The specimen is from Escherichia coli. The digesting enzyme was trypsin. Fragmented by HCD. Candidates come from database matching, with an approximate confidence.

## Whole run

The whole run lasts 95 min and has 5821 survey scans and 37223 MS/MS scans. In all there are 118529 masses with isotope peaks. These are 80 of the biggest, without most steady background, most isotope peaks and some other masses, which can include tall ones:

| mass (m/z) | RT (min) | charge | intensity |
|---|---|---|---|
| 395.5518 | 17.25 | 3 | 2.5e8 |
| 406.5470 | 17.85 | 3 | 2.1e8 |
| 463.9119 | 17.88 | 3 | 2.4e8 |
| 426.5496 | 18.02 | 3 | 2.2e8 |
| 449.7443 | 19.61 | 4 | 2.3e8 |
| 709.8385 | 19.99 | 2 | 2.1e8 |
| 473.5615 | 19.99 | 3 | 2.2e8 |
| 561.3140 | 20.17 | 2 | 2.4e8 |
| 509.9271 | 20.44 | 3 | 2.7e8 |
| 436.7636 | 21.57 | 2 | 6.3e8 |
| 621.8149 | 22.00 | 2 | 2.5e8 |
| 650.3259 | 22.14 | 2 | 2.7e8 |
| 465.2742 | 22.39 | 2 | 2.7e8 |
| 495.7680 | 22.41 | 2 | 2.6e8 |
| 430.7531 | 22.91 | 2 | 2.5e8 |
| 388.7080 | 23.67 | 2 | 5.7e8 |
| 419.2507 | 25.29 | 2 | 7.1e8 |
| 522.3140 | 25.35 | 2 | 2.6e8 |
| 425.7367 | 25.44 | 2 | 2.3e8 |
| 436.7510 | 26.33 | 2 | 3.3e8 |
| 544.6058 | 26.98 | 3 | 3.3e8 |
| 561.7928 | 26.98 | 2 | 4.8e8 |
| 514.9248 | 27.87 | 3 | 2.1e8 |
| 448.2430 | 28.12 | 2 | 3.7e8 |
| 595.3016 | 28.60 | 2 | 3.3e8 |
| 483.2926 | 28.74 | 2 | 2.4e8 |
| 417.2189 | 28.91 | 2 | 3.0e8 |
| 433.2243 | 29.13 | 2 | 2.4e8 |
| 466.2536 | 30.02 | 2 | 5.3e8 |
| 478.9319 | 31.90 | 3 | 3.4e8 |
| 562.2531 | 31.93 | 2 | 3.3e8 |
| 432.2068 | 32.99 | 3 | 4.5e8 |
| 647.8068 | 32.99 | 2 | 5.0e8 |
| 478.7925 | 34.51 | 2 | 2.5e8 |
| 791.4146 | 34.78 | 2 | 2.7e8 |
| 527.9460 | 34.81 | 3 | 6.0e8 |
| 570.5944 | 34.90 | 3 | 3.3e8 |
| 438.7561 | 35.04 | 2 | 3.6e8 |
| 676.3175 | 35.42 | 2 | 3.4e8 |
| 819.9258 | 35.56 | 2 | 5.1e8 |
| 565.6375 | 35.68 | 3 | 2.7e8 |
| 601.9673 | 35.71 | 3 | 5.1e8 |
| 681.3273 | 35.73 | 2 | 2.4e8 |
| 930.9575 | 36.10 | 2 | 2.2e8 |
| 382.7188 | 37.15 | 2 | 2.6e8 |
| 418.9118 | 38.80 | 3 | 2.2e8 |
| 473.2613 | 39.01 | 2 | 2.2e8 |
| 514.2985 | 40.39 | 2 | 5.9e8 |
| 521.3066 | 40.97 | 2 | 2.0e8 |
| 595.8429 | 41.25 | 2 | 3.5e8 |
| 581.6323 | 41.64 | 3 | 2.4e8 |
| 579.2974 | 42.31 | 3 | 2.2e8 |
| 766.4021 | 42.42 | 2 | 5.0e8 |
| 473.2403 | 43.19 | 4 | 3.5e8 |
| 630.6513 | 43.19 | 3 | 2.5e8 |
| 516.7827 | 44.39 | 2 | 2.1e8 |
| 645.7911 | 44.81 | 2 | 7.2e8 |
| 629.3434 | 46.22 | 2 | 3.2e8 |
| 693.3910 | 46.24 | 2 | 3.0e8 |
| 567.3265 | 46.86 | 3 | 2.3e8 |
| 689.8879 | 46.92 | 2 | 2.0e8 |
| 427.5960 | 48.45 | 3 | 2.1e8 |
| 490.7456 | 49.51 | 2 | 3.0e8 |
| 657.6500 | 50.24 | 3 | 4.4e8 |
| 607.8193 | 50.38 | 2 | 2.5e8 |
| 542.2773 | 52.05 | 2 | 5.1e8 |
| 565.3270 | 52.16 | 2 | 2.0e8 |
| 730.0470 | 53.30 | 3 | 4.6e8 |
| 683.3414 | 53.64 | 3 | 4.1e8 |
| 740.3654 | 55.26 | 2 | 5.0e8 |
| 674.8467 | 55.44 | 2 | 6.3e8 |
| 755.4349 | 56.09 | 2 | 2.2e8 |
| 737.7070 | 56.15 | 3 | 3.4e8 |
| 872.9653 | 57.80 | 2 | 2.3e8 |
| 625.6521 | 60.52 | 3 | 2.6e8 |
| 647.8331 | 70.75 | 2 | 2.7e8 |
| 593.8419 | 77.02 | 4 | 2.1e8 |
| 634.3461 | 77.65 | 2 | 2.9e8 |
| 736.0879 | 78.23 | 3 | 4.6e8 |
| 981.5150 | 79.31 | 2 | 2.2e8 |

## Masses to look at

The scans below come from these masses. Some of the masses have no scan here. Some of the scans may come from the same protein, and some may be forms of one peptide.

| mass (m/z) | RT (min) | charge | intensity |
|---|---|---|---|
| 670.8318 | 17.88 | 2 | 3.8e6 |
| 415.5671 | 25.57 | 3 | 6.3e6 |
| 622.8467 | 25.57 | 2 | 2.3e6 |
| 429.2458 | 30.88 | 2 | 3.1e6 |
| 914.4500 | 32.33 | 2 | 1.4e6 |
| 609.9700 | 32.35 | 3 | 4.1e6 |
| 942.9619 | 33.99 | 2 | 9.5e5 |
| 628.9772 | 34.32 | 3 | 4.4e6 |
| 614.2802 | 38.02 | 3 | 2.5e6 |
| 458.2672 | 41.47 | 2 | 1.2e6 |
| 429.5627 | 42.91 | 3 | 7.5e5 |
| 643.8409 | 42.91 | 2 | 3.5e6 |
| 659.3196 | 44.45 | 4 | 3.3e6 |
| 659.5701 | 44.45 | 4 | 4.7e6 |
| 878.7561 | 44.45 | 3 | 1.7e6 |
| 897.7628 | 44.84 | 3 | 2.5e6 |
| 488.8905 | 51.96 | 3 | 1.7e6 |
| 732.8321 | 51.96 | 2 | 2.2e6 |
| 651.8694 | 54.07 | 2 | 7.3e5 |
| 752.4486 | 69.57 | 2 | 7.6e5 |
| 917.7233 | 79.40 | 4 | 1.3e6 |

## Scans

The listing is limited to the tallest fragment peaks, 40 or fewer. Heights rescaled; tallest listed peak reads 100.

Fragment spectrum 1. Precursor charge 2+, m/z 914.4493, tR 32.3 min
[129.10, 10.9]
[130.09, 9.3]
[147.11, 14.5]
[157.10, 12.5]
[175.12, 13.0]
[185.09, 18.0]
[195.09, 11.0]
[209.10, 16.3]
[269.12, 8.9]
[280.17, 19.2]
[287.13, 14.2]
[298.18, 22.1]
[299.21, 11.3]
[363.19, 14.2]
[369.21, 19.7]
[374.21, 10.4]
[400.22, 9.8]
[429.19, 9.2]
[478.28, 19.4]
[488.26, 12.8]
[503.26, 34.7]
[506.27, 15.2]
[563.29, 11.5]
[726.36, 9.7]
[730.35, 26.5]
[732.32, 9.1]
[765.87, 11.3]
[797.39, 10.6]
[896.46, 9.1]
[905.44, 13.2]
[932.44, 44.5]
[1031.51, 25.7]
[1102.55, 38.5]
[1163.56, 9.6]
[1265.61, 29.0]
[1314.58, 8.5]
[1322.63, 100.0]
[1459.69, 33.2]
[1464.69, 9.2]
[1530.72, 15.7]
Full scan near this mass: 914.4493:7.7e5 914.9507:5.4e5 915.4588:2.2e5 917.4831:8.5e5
Interpreted peaks: [(175.12, "y1 +R"), (374.21, "y3 +QA"), (503.26, "y4 +E"), (732.32, "y6 +ND"), (932.44, "y8 +SI"), (1031.51, "y9 +V"), (1102.55, "y10 +A"), (1265.61, "y11 +Y"), (1322.63, "y12 +G"), (1459.69, "y13 +H"), (730.35, "y13(2+)"), (1530.72, "y14 +A"), (765.87, "y14(2+)"), (185.09, "b2 +SP"), (298.18, "b3 +I"), (369.21, "b4 +A"), (506.27, "b5 +H"), (563.29, "b6 +G"), (726.36, "b7 +Y"), (797.39, "b8 +A"), (896.46, "b9 +V"), (280.17, "b3-H2O"), (488.26, "b5-H2O"), (157.10, "a2"), (478.28, "a5"), (905.44, "p-H2O(2+)"), (195.09, "HG internal"), (209.10, "AH internal"), (429.19, "AHGY internal")]
First choice: SPIAHGYAVSINDEQAR (confidence 99%)
Protein: Putative xanthine dehydrogenase molybdenum-binding subunit XdhA (xdhA, Q46799)

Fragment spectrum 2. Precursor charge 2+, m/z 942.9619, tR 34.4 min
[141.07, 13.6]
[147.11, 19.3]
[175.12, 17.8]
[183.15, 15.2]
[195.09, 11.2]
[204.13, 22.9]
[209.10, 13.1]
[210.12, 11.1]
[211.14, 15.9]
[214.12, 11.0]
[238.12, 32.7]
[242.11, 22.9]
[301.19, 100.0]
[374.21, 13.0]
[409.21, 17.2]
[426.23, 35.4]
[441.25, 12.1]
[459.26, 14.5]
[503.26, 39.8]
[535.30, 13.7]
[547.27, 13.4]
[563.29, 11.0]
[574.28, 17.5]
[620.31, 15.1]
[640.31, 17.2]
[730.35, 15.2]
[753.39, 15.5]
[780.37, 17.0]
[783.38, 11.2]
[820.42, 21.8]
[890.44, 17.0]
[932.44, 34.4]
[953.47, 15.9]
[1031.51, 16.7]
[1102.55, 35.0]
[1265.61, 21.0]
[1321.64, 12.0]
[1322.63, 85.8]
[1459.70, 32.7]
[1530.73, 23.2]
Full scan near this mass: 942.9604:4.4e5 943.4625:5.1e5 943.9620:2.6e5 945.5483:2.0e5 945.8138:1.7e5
Against scan 1, this peptide measures about 57.03 Da heavier. Shared peaks include scan 1's y8, y9, y10, y11, y12, y13, y13(2+) and y14. Shifted by that mass: that scan's b2 to 242.11, b4 to 426.23, b5 to 563.29, b6 to 620.31, b7 to 783.38.
Interpreted peaks: [(175.12, "y1 +R"), (374.21, "y3 +QA"), (503.26, "y4 +E"), (932.44, "y8"), (1031.51, "y9 +V"), (1102.55, "y10 +A"), (1265.61, "y11 +Y"), (1322.63, "y12 +G"), (1459.70, "y13 +H"), (730.35, "y13(2+)"), (1530.73, "y14 +A"), (242.11, "b2 +(cam)-SP"), (426.23, "b4 +IA"), (563.29, "b5 +H"), (620.31, "b6 +G"), (783.38, "b7 +Y"), (214.12, "a2"), (535.30, "a5"), (183.15, "PI-CO internal"), (195.09, "HG internal"), (209.10, "AH internal"), (211.14, "PI internal")]
First choice: (cam)-SPIAHGYAVSINDEQAR (confidence 70%)
Protein: Putative xanthine dehydrogenase molybdenum-binding subunit XdhA (xdhA, Q46799), if the peptide is right

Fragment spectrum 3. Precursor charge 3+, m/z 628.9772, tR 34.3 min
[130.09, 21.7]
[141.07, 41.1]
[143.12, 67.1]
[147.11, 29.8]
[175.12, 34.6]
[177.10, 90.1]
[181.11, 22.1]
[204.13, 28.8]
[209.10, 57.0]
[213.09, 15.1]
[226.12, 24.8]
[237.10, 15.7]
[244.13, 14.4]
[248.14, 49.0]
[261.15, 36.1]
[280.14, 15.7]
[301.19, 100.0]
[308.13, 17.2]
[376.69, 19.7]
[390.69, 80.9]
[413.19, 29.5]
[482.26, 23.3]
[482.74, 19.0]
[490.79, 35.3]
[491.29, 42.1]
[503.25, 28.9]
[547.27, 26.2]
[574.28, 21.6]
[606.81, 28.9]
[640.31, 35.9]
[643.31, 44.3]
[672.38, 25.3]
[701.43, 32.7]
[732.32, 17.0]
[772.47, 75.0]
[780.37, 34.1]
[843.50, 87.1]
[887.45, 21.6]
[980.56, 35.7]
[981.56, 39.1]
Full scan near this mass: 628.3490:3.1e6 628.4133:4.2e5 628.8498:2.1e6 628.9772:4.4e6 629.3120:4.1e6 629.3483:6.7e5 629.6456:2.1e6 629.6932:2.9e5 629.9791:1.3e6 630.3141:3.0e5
Interpreted peaks: [(175.12, "y1 +R"), (503.25, "y4 +EQA"), (732.32, "y6 +ND")]
First choice: (cam)-SPIAHGYAVSINDEQAR (confidence 35%)
Protein: Putative xanthine dehydrogenase molybdenum-binding subunit XdhA (xdhA, Q46799), if the peptide is right

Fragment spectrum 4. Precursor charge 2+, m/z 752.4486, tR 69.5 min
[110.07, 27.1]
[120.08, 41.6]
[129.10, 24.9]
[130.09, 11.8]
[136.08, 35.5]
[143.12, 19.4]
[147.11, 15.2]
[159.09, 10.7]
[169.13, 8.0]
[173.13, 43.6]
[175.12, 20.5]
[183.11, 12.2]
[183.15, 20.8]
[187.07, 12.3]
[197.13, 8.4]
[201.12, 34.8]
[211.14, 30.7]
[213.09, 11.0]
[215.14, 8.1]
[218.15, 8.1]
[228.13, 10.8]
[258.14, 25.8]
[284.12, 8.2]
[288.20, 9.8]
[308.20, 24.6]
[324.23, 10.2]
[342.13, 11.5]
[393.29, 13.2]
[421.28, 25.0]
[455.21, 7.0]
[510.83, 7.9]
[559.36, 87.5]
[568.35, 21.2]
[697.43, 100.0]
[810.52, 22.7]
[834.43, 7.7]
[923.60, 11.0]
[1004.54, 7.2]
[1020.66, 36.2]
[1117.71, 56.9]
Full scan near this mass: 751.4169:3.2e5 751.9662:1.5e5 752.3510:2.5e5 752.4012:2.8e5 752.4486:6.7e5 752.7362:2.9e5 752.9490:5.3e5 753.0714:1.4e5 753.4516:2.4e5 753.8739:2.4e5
Interpreted peaks: [(175.12, "y1 +R"), (288.20, "y2 +I"), (697.43, "y7"), (810.52, "y8 +I"), (923.60, "y9 +I"), (1020.66, "y10 +P"), (510.83, "y10(2+)"), (1117.71, "y11 +P"), (559.36, "y11(2+)"), (201.12, "b2 +SL"), (258.14, "b3 +G"), (183.11, "b2-H2O"), (173.13, "a2"), (169.13, "PV-CO internal"), (183.15, "PI-CO internal"), (187.07, "GE internal"), (197.13, "PV internal"), (211.14, "PI internal"), (284.12, "GEP internal"), (308.20, "PPI internal"), (324.23, "PII internal"), (421.28, "PPII internal")]
First choice: SLGEPPIIPVAAAIR (confidence 99%)
Protein: Putative xanthine dehydrogenase molybdenum-binding subunit XdhA (xdhA, Q46799)

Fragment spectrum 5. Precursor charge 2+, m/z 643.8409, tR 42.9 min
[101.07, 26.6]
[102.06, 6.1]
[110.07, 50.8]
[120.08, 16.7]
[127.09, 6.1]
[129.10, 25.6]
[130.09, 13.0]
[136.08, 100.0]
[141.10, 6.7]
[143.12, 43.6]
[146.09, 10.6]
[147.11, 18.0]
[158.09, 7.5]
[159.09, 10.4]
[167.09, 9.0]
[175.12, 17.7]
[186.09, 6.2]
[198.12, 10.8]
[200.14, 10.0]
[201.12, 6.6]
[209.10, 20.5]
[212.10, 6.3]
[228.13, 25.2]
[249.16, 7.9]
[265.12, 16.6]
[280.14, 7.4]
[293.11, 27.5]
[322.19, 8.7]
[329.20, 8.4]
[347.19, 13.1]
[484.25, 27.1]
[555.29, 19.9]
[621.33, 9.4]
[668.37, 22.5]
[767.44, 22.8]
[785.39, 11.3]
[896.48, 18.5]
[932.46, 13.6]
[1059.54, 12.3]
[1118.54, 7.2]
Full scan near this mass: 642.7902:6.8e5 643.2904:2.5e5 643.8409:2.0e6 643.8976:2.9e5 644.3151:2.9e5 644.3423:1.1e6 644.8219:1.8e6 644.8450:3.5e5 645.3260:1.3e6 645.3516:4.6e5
Interpreted peaks: [(147.11, "y1 +K"), (347.19, "y3 +AE"), (484.25, "y4 +H"), (555.29, "y5 +A"), (668.37, "y6 +L"), (767.44, "y7 +V"), (896.48, "y8 +E"), (1059.54, "y9 +Y"), (228.13, "b3 +GGI"), (129.10, "y1-H2O"), (130.09, "y1-NH3"), (200.14, "a3"), (209.10, "AH internal"), (265.12, "YE-CO internal"), (280.14, "AHA internal"), (293.11, "YE internal"), (322.19, "LAH internal"), (102.06, "imm(E)"), (110.07, "imm(H)"), (136.08, "imm(Y)")]
First choice: GGIYEVLAHAEK (confidence 99%)
Protein: D-serine dehydratase (dsdA, Q8XCK5)

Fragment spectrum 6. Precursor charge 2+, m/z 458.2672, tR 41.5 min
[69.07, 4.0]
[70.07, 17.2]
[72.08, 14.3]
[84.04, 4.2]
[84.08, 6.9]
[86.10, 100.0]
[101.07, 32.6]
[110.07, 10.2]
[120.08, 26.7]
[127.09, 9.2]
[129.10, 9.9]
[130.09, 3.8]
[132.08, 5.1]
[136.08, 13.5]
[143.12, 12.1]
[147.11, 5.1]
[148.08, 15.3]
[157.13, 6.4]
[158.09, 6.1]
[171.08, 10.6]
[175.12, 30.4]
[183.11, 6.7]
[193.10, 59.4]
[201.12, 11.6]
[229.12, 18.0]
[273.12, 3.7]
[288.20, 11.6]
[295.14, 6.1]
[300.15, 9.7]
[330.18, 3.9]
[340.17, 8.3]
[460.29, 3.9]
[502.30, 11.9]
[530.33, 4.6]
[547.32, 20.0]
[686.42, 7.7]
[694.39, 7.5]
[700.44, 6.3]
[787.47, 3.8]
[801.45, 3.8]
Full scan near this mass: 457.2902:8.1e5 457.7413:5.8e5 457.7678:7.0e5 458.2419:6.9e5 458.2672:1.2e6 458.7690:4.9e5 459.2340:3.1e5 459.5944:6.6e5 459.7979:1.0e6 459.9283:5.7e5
Interpreted peaks: [(175.12, "y1 +R"), (288.20, "y2 +L"), (530.33, "y4 +LE"), (700.44, "y6 +GL"), (787.47, "y7 +S"), (273.12, "b3 +(cam)-ASG"), (158.09, "y1-NH3"), (101.07, "a1"), (84.04, "imm(E-H2O)"), (86.10, "imm(L/I)")]
First choice: (cam)-ASGLLELR (confidence 85%)
Protein: UPF0125 protein RatB (ratB, P52119) (or a close relative)

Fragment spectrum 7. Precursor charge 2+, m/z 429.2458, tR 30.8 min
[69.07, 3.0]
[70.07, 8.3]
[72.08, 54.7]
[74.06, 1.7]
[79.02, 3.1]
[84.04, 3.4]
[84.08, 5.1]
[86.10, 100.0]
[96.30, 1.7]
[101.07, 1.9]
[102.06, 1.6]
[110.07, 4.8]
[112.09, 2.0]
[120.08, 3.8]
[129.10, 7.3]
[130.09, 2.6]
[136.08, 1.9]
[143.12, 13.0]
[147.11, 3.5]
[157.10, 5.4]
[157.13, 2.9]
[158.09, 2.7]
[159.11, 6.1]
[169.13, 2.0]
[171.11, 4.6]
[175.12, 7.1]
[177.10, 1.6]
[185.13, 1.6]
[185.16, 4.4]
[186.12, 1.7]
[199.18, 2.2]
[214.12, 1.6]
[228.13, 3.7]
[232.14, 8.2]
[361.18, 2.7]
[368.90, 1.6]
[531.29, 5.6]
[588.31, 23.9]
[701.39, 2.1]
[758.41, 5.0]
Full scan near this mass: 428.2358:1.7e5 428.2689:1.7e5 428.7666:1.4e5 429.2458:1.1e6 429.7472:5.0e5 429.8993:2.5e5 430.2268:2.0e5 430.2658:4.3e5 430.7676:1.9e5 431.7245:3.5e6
Interpreted peaks: [(175.12, "y1 +R"), (232.14, "y2 +G"), (361.18, "y3 +E"), (531.29, "y5 +GL"), (588.31, "y6 +G"), (701.39, "y7 +I"), (758.41, "y8 +G"), (157.10, "b2 +VG"), (158.09, "y1-NH3"), (129.10, "a2"), (143.12, "GI-CO internal"), (171.11, "GI internal"), (228.13, "GIG internal"), (72.08, "imm(V)"), (84.04, "imm(E-H2O)"), (86.10, "imm(L/I)"), (102.06, "imm(E)"), (112.09, "imm(R-NH3)")]
First choice: VGIGGLEGR (confidence 99%)
Protein: 5-oxoprolinase subunit C (pxpC, P75745)

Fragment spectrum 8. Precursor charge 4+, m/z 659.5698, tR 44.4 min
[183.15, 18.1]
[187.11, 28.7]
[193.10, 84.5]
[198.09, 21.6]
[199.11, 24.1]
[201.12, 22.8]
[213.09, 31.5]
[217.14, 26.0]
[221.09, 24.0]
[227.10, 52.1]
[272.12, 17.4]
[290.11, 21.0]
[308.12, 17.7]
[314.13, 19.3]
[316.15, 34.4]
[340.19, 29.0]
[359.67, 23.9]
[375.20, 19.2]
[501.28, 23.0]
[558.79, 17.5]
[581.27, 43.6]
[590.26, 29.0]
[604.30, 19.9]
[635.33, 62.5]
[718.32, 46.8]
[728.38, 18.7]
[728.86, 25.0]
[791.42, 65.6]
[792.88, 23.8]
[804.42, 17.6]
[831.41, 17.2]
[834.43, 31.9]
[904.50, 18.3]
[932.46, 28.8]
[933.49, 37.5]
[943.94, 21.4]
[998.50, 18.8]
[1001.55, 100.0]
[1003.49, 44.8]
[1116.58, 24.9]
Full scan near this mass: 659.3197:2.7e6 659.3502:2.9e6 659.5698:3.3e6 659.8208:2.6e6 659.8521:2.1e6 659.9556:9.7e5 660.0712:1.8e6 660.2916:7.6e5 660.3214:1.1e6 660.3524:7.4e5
Interpreted peaks: [(375.20, "y4"), (604.30, "y7 +ASA"), (804.42, "y9 +SI"), (998.50, "y11 +GH"), (792.88, "y17(2+)"), (943.94, "y20(2+) +SNT"), (221.09, "b2 +GY"), (308.12, "b3 +S"), (290.11, "b3-H2O"), (193.10, "a2"), (316.15, "SLD internal")]
First choice: GYSLDVLSNTGAYASHGHSIASAGGNK isolated at M+1 (confidence 90%)
Protein: Putative xanthine dehydrogenase molybdenum-binding subunit XdhA (xdhA, Q46799)

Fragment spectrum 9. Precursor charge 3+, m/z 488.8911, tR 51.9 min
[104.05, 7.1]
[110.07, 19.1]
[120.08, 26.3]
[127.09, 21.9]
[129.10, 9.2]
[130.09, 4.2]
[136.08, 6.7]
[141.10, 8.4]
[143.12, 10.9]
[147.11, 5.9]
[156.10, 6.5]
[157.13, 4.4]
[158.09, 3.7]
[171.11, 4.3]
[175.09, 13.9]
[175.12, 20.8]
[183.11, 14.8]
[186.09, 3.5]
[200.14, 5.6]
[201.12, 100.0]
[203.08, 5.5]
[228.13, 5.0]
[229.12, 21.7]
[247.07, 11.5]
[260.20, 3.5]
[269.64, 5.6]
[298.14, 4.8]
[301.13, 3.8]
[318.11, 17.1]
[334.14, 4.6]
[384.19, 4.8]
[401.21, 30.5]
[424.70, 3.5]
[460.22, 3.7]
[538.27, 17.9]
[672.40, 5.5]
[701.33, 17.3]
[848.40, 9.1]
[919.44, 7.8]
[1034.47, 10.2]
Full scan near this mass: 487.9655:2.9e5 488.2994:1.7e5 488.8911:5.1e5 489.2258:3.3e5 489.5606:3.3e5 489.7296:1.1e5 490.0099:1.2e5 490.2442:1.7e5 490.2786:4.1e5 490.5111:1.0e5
Interpreted peaks: [(175.12, "y1 +R"), (401.21, "y3 +PE"), (538.27, "y4 +H"), (269.64, "y4(2+)"), (701.33, "y5 +Y"), (848.40, "y6 +F"), (424.70, "y6(2+)"), (919.44, "y7 +A"), (460.22, "y7(2+)"), (1034.47, "y8 +D"), (229.12, "b2 +DL"), (158.09, "y1-NH3"), (384.19, "y3-NH3"), (201.12, "a2"), (175.09, "AM-CO internal"), (203.08, "AM internal"), (247.07, "MD internal"), (301.13, "YH internal"), (318.11, "AMD internal"), (334.14, "DAF internal"), (104.05, "imm(M)"), (110.07, "imm(H)"), (120.08, "imm(F)"), (136.08, "imm(Y)")]
First choice: DLAMDAFYHPER (confidence 99%)
Protein: Putative xanthine dehydrogenase molybdenum-binding subunit XdhA (xdhA, Q46799)

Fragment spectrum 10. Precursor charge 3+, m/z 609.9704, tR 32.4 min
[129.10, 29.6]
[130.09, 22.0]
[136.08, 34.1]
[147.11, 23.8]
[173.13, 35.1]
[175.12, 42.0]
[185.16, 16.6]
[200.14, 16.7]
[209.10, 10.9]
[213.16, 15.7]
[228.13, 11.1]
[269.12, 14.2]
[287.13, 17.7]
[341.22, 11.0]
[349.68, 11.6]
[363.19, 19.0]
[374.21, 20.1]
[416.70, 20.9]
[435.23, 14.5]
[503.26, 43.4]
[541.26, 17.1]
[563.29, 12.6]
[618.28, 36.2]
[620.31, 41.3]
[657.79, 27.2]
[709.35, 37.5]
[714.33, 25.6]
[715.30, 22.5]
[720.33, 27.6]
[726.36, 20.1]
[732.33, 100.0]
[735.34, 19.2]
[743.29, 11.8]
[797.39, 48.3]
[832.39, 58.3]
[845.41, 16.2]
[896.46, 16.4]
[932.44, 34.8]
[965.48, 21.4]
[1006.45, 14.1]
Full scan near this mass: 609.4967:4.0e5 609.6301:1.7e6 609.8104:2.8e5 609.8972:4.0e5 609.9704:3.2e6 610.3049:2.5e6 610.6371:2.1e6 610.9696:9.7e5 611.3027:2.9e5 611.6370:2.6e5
Same neutral mass as scan 1, in a different charge state and at about the same time. The peaks in common include that scan's b7, b8, b9, y1, y3, y4, y6 and y8.
Interpreted peaks: [(175.12, "y1 +R"), (374.21, "y3 +QA"), (503.26, "y4 +E"), (618.28, "y5 +D"), (732.33, "y6 +N"), (845.41, "y7 +I"), (932.44, "y8 +S"), (563.29, "b6"), (726.36, "b7 +Y"), (797.39, "b8 +A"), (896.46, "b9 +V"), (715.30, "y6-NH3"), (965.48, "b10-H2O"), (200.14, "IN-CO internal"), (209.10, "AH internal"), (228.13, "IN internal"), (136.08, "imm(Y)")]
First choice: SPIAHGYAVSINDEQAR (confidence 98%)
Protein: Putative xanthine dehydrogenase molybdenum-binding subunit XdhA (xdhA, Q46799)

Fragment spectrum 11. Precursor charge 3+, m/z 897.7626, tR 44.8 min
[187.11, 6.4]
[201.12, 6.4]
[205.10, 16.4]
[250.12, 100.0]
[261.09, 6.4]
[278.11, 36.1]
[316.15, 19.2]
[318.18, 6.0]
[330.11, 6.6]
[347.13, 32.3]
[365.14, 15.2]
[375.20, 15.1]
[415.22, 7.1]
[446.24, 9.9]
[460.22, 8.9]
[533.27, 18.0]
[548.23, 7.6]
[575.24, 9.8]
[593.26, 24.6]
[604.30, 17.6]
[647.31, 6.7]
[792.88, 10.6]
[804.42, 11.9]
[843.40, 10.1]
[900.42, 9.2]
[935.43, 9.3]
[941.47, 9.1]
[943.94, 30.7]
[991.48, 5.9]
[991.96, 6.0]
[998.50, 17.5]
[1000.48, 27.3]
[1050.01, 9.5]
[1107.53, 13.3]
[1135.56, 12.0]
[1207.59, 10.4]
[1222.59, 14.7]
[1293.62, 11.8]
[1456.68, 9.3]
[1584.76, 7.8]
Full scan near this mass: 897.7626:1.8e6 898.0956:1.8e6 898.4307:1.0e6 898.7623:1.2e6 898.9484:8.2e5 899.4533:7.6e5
Interpreted peaks: [(318.18, "y3 +GNK"), (375.20, "y4 +G"), (446.24, "y5 +A"), (533.27, "y6 +S"), (604.30, "y7 +A"), (804.42, "y9 +SI"), (941.47, "y10 +H"), (998.50, "y11 +G"), (1135.56, "y12 +H"), (1222.59, "y13 +S"), (1293.62, "y14 +A"), (647.31, "y14(2+)"), (1456.68, "y15 +Y"), (1584.76, "y17 +GA"), (792.88, "y17(2+)"), (843.40, "y18(2+) +T"), (900.42, "y19(2+) +N"), (943.94, "y20(2+) +S"), (1000.48, "y21(2+) +L"), (1050.01, "y22(2+) +V"), (1207.59, "y25(2+) +SLD"), (278.11, "b2 +(cam)-GY"), (365.14, "b3 +S"), (593.26, "b5 +LD"), (1107.53, "b10"), (991.48, "y21-H2O(2+)"), (991.96, "y21-NH3(2+)"), (347.13, "b3-H2O"), (460.22, "b4-H2O"), (575.24, "b5-H2O"), (935.43, "b18-H2O(2+)"), (250.12, "a2"), (201.12, "SL internal"), (316.15, "SLD internal"), (415.22, "SLDV internal")]
First choice: (cam)-GYSLDVLSNTGAYASHGHSIASAGGNK (confidence 70%)
Protein: Putative xanthine dehydrogenase molybdenum-binding subunit XdhA (xdhA, Q46799), if the peptide is right

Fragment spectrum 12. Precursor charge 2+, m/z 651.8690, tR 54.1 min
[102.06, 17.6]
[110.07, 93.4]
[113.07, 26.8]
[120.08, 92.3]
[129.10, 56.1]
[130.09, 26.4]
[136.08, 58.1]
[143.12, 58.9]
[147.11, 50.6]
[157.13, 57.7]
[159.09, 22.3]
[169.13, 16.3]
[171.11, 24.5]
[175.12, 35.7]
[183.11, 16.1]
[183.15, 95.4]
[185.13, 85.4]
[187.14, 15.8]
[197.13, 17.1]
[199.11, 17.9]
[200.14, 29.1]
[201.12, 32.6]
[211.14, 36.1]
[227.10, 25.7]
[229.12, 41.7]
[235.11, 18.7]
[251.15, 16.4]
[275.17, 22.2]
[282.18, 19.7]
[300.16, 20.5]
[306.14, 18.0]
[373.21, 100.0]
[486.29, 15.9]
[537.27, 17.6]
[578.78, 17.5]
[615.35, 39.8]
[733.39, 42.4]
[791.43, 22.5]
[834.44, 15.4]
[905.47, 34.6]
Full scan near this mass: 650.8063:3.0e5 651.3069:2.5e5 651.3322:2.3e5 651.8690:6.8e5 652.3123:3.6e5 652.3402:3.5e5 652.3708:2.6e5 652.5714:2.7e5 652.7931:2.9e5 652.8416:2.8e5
Interpreted peaks: [(147.11, "y1 +K"), (373.21, "y3 +PE"), (486.29, "y4 +L"), (791.43, "y7 +AYA"), (185.13, "b2 +IA"), (129.10, "y1-H2O"), (130.09, "y1-NH3"), (157.13, "a2"), (282.18, "ALP internal"), (300.16, "AVE internal"), (306.14, "AYA internal"), (102.06, "imm(E)"), (136.08, "imm(Y)")]
First choice: IAVEVAYALPEK (confidence 90%)
Protein: UPF0125 protein RatB (ratB, P52119)

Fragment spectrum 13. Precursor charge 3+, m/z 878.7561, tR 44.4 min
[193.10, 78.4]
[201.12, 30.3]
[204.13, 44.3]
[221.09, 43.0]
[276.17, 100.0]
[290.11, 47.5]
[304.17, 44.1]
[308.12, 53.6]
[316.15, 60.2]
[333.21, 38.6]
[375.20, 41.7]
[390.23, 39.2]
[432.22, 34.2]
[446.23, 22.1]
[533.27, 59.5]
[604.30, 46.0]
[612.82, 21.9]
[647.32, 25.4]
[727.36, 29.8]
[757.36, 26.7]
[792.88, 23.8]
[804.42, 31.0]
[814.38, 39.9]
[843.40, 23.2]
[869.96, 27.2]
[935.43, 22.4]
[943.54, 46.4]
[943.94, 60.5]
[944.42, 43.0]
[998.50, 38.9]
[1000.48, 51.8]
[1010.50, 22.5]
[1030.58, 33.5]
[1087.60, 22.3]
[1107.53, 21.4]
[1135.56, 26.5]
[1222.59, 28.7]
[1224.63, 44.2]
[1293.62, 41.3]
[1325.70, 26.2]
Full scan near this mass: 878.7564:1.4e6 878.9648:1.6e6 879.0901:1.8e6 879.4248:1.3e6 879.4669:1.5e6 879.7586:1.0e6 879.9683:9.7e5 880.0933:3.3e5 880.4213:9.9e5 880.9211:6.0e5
Interpreted peaks: [(375.20, "y4"), (446.23, "y5 +A"), (533.27, "y6 +S"), (604.30, "y7 +A"), (804.42, "y9 +SI"), (998.50, "y11 +GH"), (1135.56, "y12 +H"), (1222.59, "y13 +S"), (1293.62, "y14 +A"), (647.32, "y14(2+)"), (792.88, "y17(2+) +GAY"), (843.40, "y18(2+) +T"), (943.94, "y20(2+) +SN"), (1000.48, "y21(2+) +L"), (221.09, "b2 +GY"), (308.12, "b3 +S"), (1107.53, "b11"), (935.43, "y20-NH3(2+)"), (290.11, "b3-H2O"), (193.10, "a2"), (201.12, "SL internal"), (316.15, "SLD internal")]
First choice: GYSLDVLSNTGAYASHGHSIASAGGNK (confidence 99%)
Protein: Putative xanthine dehydrogenase molybdenum-binding subunit XdhA (xdhA, Q46799)

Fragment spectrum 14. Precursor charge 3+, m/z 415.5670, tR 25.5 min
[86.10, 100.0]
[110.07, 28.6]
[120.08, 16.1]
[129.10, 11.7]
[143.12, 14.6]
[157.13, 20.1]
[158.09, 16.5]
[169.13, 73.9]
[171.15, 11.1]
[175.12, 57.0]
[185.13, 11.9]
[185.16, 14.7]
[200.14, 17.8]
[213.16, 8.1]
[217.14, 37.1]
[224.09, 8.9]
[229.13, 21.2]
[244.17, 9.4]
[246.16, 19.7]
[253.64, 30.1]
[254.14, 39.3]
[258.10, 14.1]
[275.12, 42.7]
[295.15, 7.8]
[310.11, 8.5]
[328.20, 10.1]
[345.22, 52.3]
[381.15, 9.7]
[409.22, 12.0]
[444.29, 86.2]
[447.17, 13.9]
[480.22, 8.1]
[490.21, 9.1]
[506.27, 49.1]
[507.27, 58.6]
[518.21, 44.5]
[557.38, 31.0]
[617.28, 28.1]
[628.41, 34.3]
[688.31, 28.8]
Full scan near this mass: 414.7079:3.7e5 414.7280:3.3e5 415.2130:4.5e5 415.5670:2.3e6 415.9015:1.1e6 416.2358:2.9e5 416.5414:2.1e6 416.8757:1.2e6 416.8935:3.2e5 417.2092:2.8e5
Interpreted peaks: [(175.12, "y1 +R"), (246.16, "y2 +A"), (345.22, "y3 +V"), (444.29, "y4 +V"), (557.38, "y5 +I"), (628.41, "y6 +A"), (275.12, "b2 +HH"), (447.17, "b4 +GD"), (224.09, "b4(2+)"), (518.21, "b5 +A"), (617.28, "b6 +V"), (688.31, "b7 +A"), (158.09, "y1-NH3"), (229.13, "y2-NH3"), (328.20, "y3-NH3"), (157.13, "AI-CO internal"), (185.13, "AI internal"), (185.16, "IV-CO internal"), (213.16, "IV internal"), (310.11, "HGD internal"), (381.15, "HGDA internal"), (86.10, "imm(L/I)"), (110.07, "imm(H)")]
First choice: HHGDAVAIVVAR (confidence 99%)
Protein: Putative xanthine dehydrogenase molybdenum-binding subunit XdhA (xdhA, Q46799)

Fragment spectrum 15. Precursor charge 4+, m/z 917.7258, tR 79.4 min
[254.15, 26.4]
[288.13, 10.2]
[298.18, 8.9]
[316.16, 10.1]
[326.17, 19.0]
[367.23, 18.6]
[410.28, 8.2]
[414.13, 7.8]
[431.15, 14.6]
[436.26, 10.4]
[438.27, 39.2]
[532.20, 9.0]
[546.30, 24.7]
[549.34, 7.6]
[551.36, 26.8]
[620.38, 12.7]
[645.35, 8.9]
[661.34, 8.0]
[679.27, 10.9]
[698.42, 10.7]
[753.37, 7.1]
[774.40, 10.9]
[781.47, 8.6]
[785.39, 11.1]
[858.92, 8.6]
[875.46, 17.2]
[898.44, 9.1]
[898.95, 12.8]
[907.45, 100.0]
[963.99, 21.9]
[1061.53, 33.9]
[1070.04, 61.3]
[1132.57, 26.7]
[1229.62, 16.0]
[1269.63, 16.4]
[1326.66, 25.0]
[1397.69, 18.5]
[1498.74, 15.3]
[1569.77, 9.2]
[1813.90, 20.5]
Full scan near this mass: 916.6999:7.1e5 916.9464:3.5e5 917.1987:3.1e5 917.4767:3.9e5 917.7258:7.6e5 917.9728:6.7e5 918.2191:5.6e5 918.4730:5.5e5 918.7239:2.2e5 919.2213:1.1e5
Interpreted peaks: [(546.30, "y4"), (774.40, "y6 +LD"), (875.46, "y7 +T"), (1061.53, "y8 +W"), (1132.57, "y9 +A"), (1269.63, "y10 +H"), (1326.66, "y11 +G"), (1397.69, "y12 +A"), (1498.74, "y13 +T"), (1569.77, "y14 +A"), (785.39, "y14(2+)"), (858.92, "y15(2+) +F"), (1813.90, "y16 +P"), (907.45, "y16(2+)"), (963.99, "y17(2+) +I"), (1070.04, "y19(2+) +PD"), (298.18, "b3 +SLP"), (898.44, "y16-H2O(2+)"), (898.95, "y16-NH3(2+)"), (436.26, "b5-H2O"), (549.34, "b6-H2O"), (620.38, "b7-H2O"), (254.15, "PGV internal"), (288.13, "TW internal"), (316.16, "PFA internal"), (326.17, "PDI internal"), (367.23, "LPGV internal"), (431.15, "WED internal"), (438.27, "PGVLA internal"), (532.20, "TWED internal"), (551.36, "PGVLAI internal")]
First choice: SLPGVLAIFTWEDVPDIPFATAGHAWTLDENKR isolated at M+1 (confidence 99%)
Protein: Putative xanthine dehydrogenase molybdenum-binding subunit XdhA (xdhA, Q46799)

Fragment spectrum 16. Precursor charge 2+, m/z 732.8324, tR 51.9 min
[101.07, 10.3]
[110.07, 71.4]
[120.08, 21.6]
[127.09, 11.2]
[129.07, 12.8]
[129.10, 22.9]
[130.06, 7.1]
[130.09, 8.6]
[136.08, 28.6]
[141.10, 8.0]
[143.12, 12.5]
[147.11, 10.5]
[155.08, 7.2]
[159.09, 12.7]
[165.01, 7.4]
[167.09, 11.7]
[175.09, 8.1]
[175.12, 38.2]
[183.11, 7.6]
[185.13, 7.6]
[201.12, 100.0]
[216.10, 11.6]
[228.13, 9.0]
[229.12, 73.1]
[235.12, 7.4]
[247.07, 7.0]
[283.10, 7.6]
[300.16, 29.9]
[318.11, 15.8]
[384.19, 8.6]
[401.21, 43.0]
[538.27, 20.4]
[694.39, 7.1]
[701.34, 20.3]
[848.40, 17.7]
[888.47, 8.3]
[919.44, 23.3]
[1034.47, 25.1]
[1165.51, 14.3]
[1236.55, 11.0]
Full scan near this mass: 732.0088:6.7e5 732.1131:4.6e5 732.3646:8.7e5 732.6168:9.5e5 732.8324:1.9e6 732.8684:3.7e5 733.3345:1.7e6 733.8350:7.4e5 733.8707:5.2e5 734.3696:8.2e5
Same neutral mass as scan 9, in a different charge state and at about the same time. The peaks in common include that scan's b2, y1, y3, y4, y5, y6, y7 and y8.
Interpreted peaks: [(175.12, "y1 +R"), (401.21, "y3 +PE"), (538.27, "y4 +H"), (701.34, "y5 +Y"), (848.40, "y6 +F"), (919.44, "y7 +A"), (1034.47, "y8 +D"), (1165.51, "y9 +M"), (1236.55, "y10 +A"), (229.12, "b2 +DL"), (300.16, "b3 +A"), (384.19, "y3-NH3"), (201.12, "a2"), (185.13, "LA internal"), (235.12, "HP internal"), (247.07, "MD internal"), (318.11, "AMD internal"), (110.07, "imm(H)"), (120.08, "imm(F)"), (136.08, "imm(Y)")]
First choice: DLAMDAFYHPER (confidence 99%)
Protein: Putative xanthine dehydrogenase molybdenum-binding subunit XdhA (xdhA, Q46799)

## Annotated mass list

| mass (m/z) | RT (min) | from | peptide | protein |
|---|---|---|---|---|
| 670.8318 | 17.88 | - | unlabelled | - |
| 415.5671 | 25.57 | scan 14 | HHGDAVAIVVAR | xdhA |
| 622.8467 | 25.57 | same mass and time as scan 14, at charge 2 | HHGDAVAIVVAR | xdhA |
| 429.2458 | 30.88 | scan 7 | VGIGGLEGR | pxpC |
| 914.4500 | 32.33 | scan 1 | SPIAHGYAVSINDEQAR | xdhA |
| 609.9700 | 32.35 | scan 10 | SPIAHGYAVSINDEQAR | xdhA |
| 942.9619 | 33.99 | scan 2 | (cam)-SPIAHGYAVSINDEQAR (uncertain) | xdhA, if the peptide is right |
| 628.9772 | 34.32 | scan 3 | (cam)-SPIAHGYAVSINDEQAR (only a guess) | xdhA, if the peptide is right |
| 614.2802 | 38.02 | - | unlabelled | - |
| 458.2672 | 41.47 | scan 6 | (cam)-ASGLLELR | ratB (or a close relative) |
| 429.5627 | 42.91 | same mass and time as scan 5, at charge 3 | GGIYEVLAHAEK | dsdA |
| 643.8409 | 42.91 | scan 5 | GGIYEVLAHAEK | dsdA |
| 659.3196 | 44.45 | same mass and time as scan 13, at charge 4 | GYSLDVLSNTGAYASHGHSIASAGGNK | xdhA |
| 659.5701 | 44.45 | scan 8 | GYSLDVLSNTGAYASHGHSIASAGGNK isolated at M+1 | xdhA |
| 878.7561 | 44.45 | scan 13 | GYSLDVLSNTGAYASHGHSIASAGGNK | xdhA |
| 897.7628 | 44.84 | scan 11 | (cam)-GYSLDVLSNTGAYASHGHSIASAGGNK (uncertain) | xdhA, if the peptide is right |
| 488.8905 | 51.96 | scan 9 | DLAMDAFYHPER | xdhA |
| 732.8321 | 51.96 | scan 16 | DLAMDAFYHPER | xdhA |
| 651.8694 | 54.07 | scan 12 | IAVEVAYALPEK | ratB |
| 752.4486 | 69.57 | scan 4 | SLGEPPIIPVAAAIR | xdhA |
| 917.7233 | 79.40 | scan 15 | SLPGVLAIFTWEDVPDIPFATAGHAWTLDENKR isolated at M+1 | xdhA |

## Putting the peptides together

- Scans 1, 4, 8, 9, 10, 13, 14, 15 and 16: 6 peptides of Putative xanthine dehydrogenase molybdenum-binding subunit XdhA (xdhA, Q46799). These scans cover residues 32-81, 95-106, 296-322, 575-586 and 707-721 of its 752 residues. Scans 2, 3 and 11 may belong here too.
- Scans 6 and 12: 2 peptides of UPF0125 protein RatB (ratB, P52119). These scans cover residues 5-16 and 36-43 of its 96 residues. 1 of the peptides could also come from a close relative.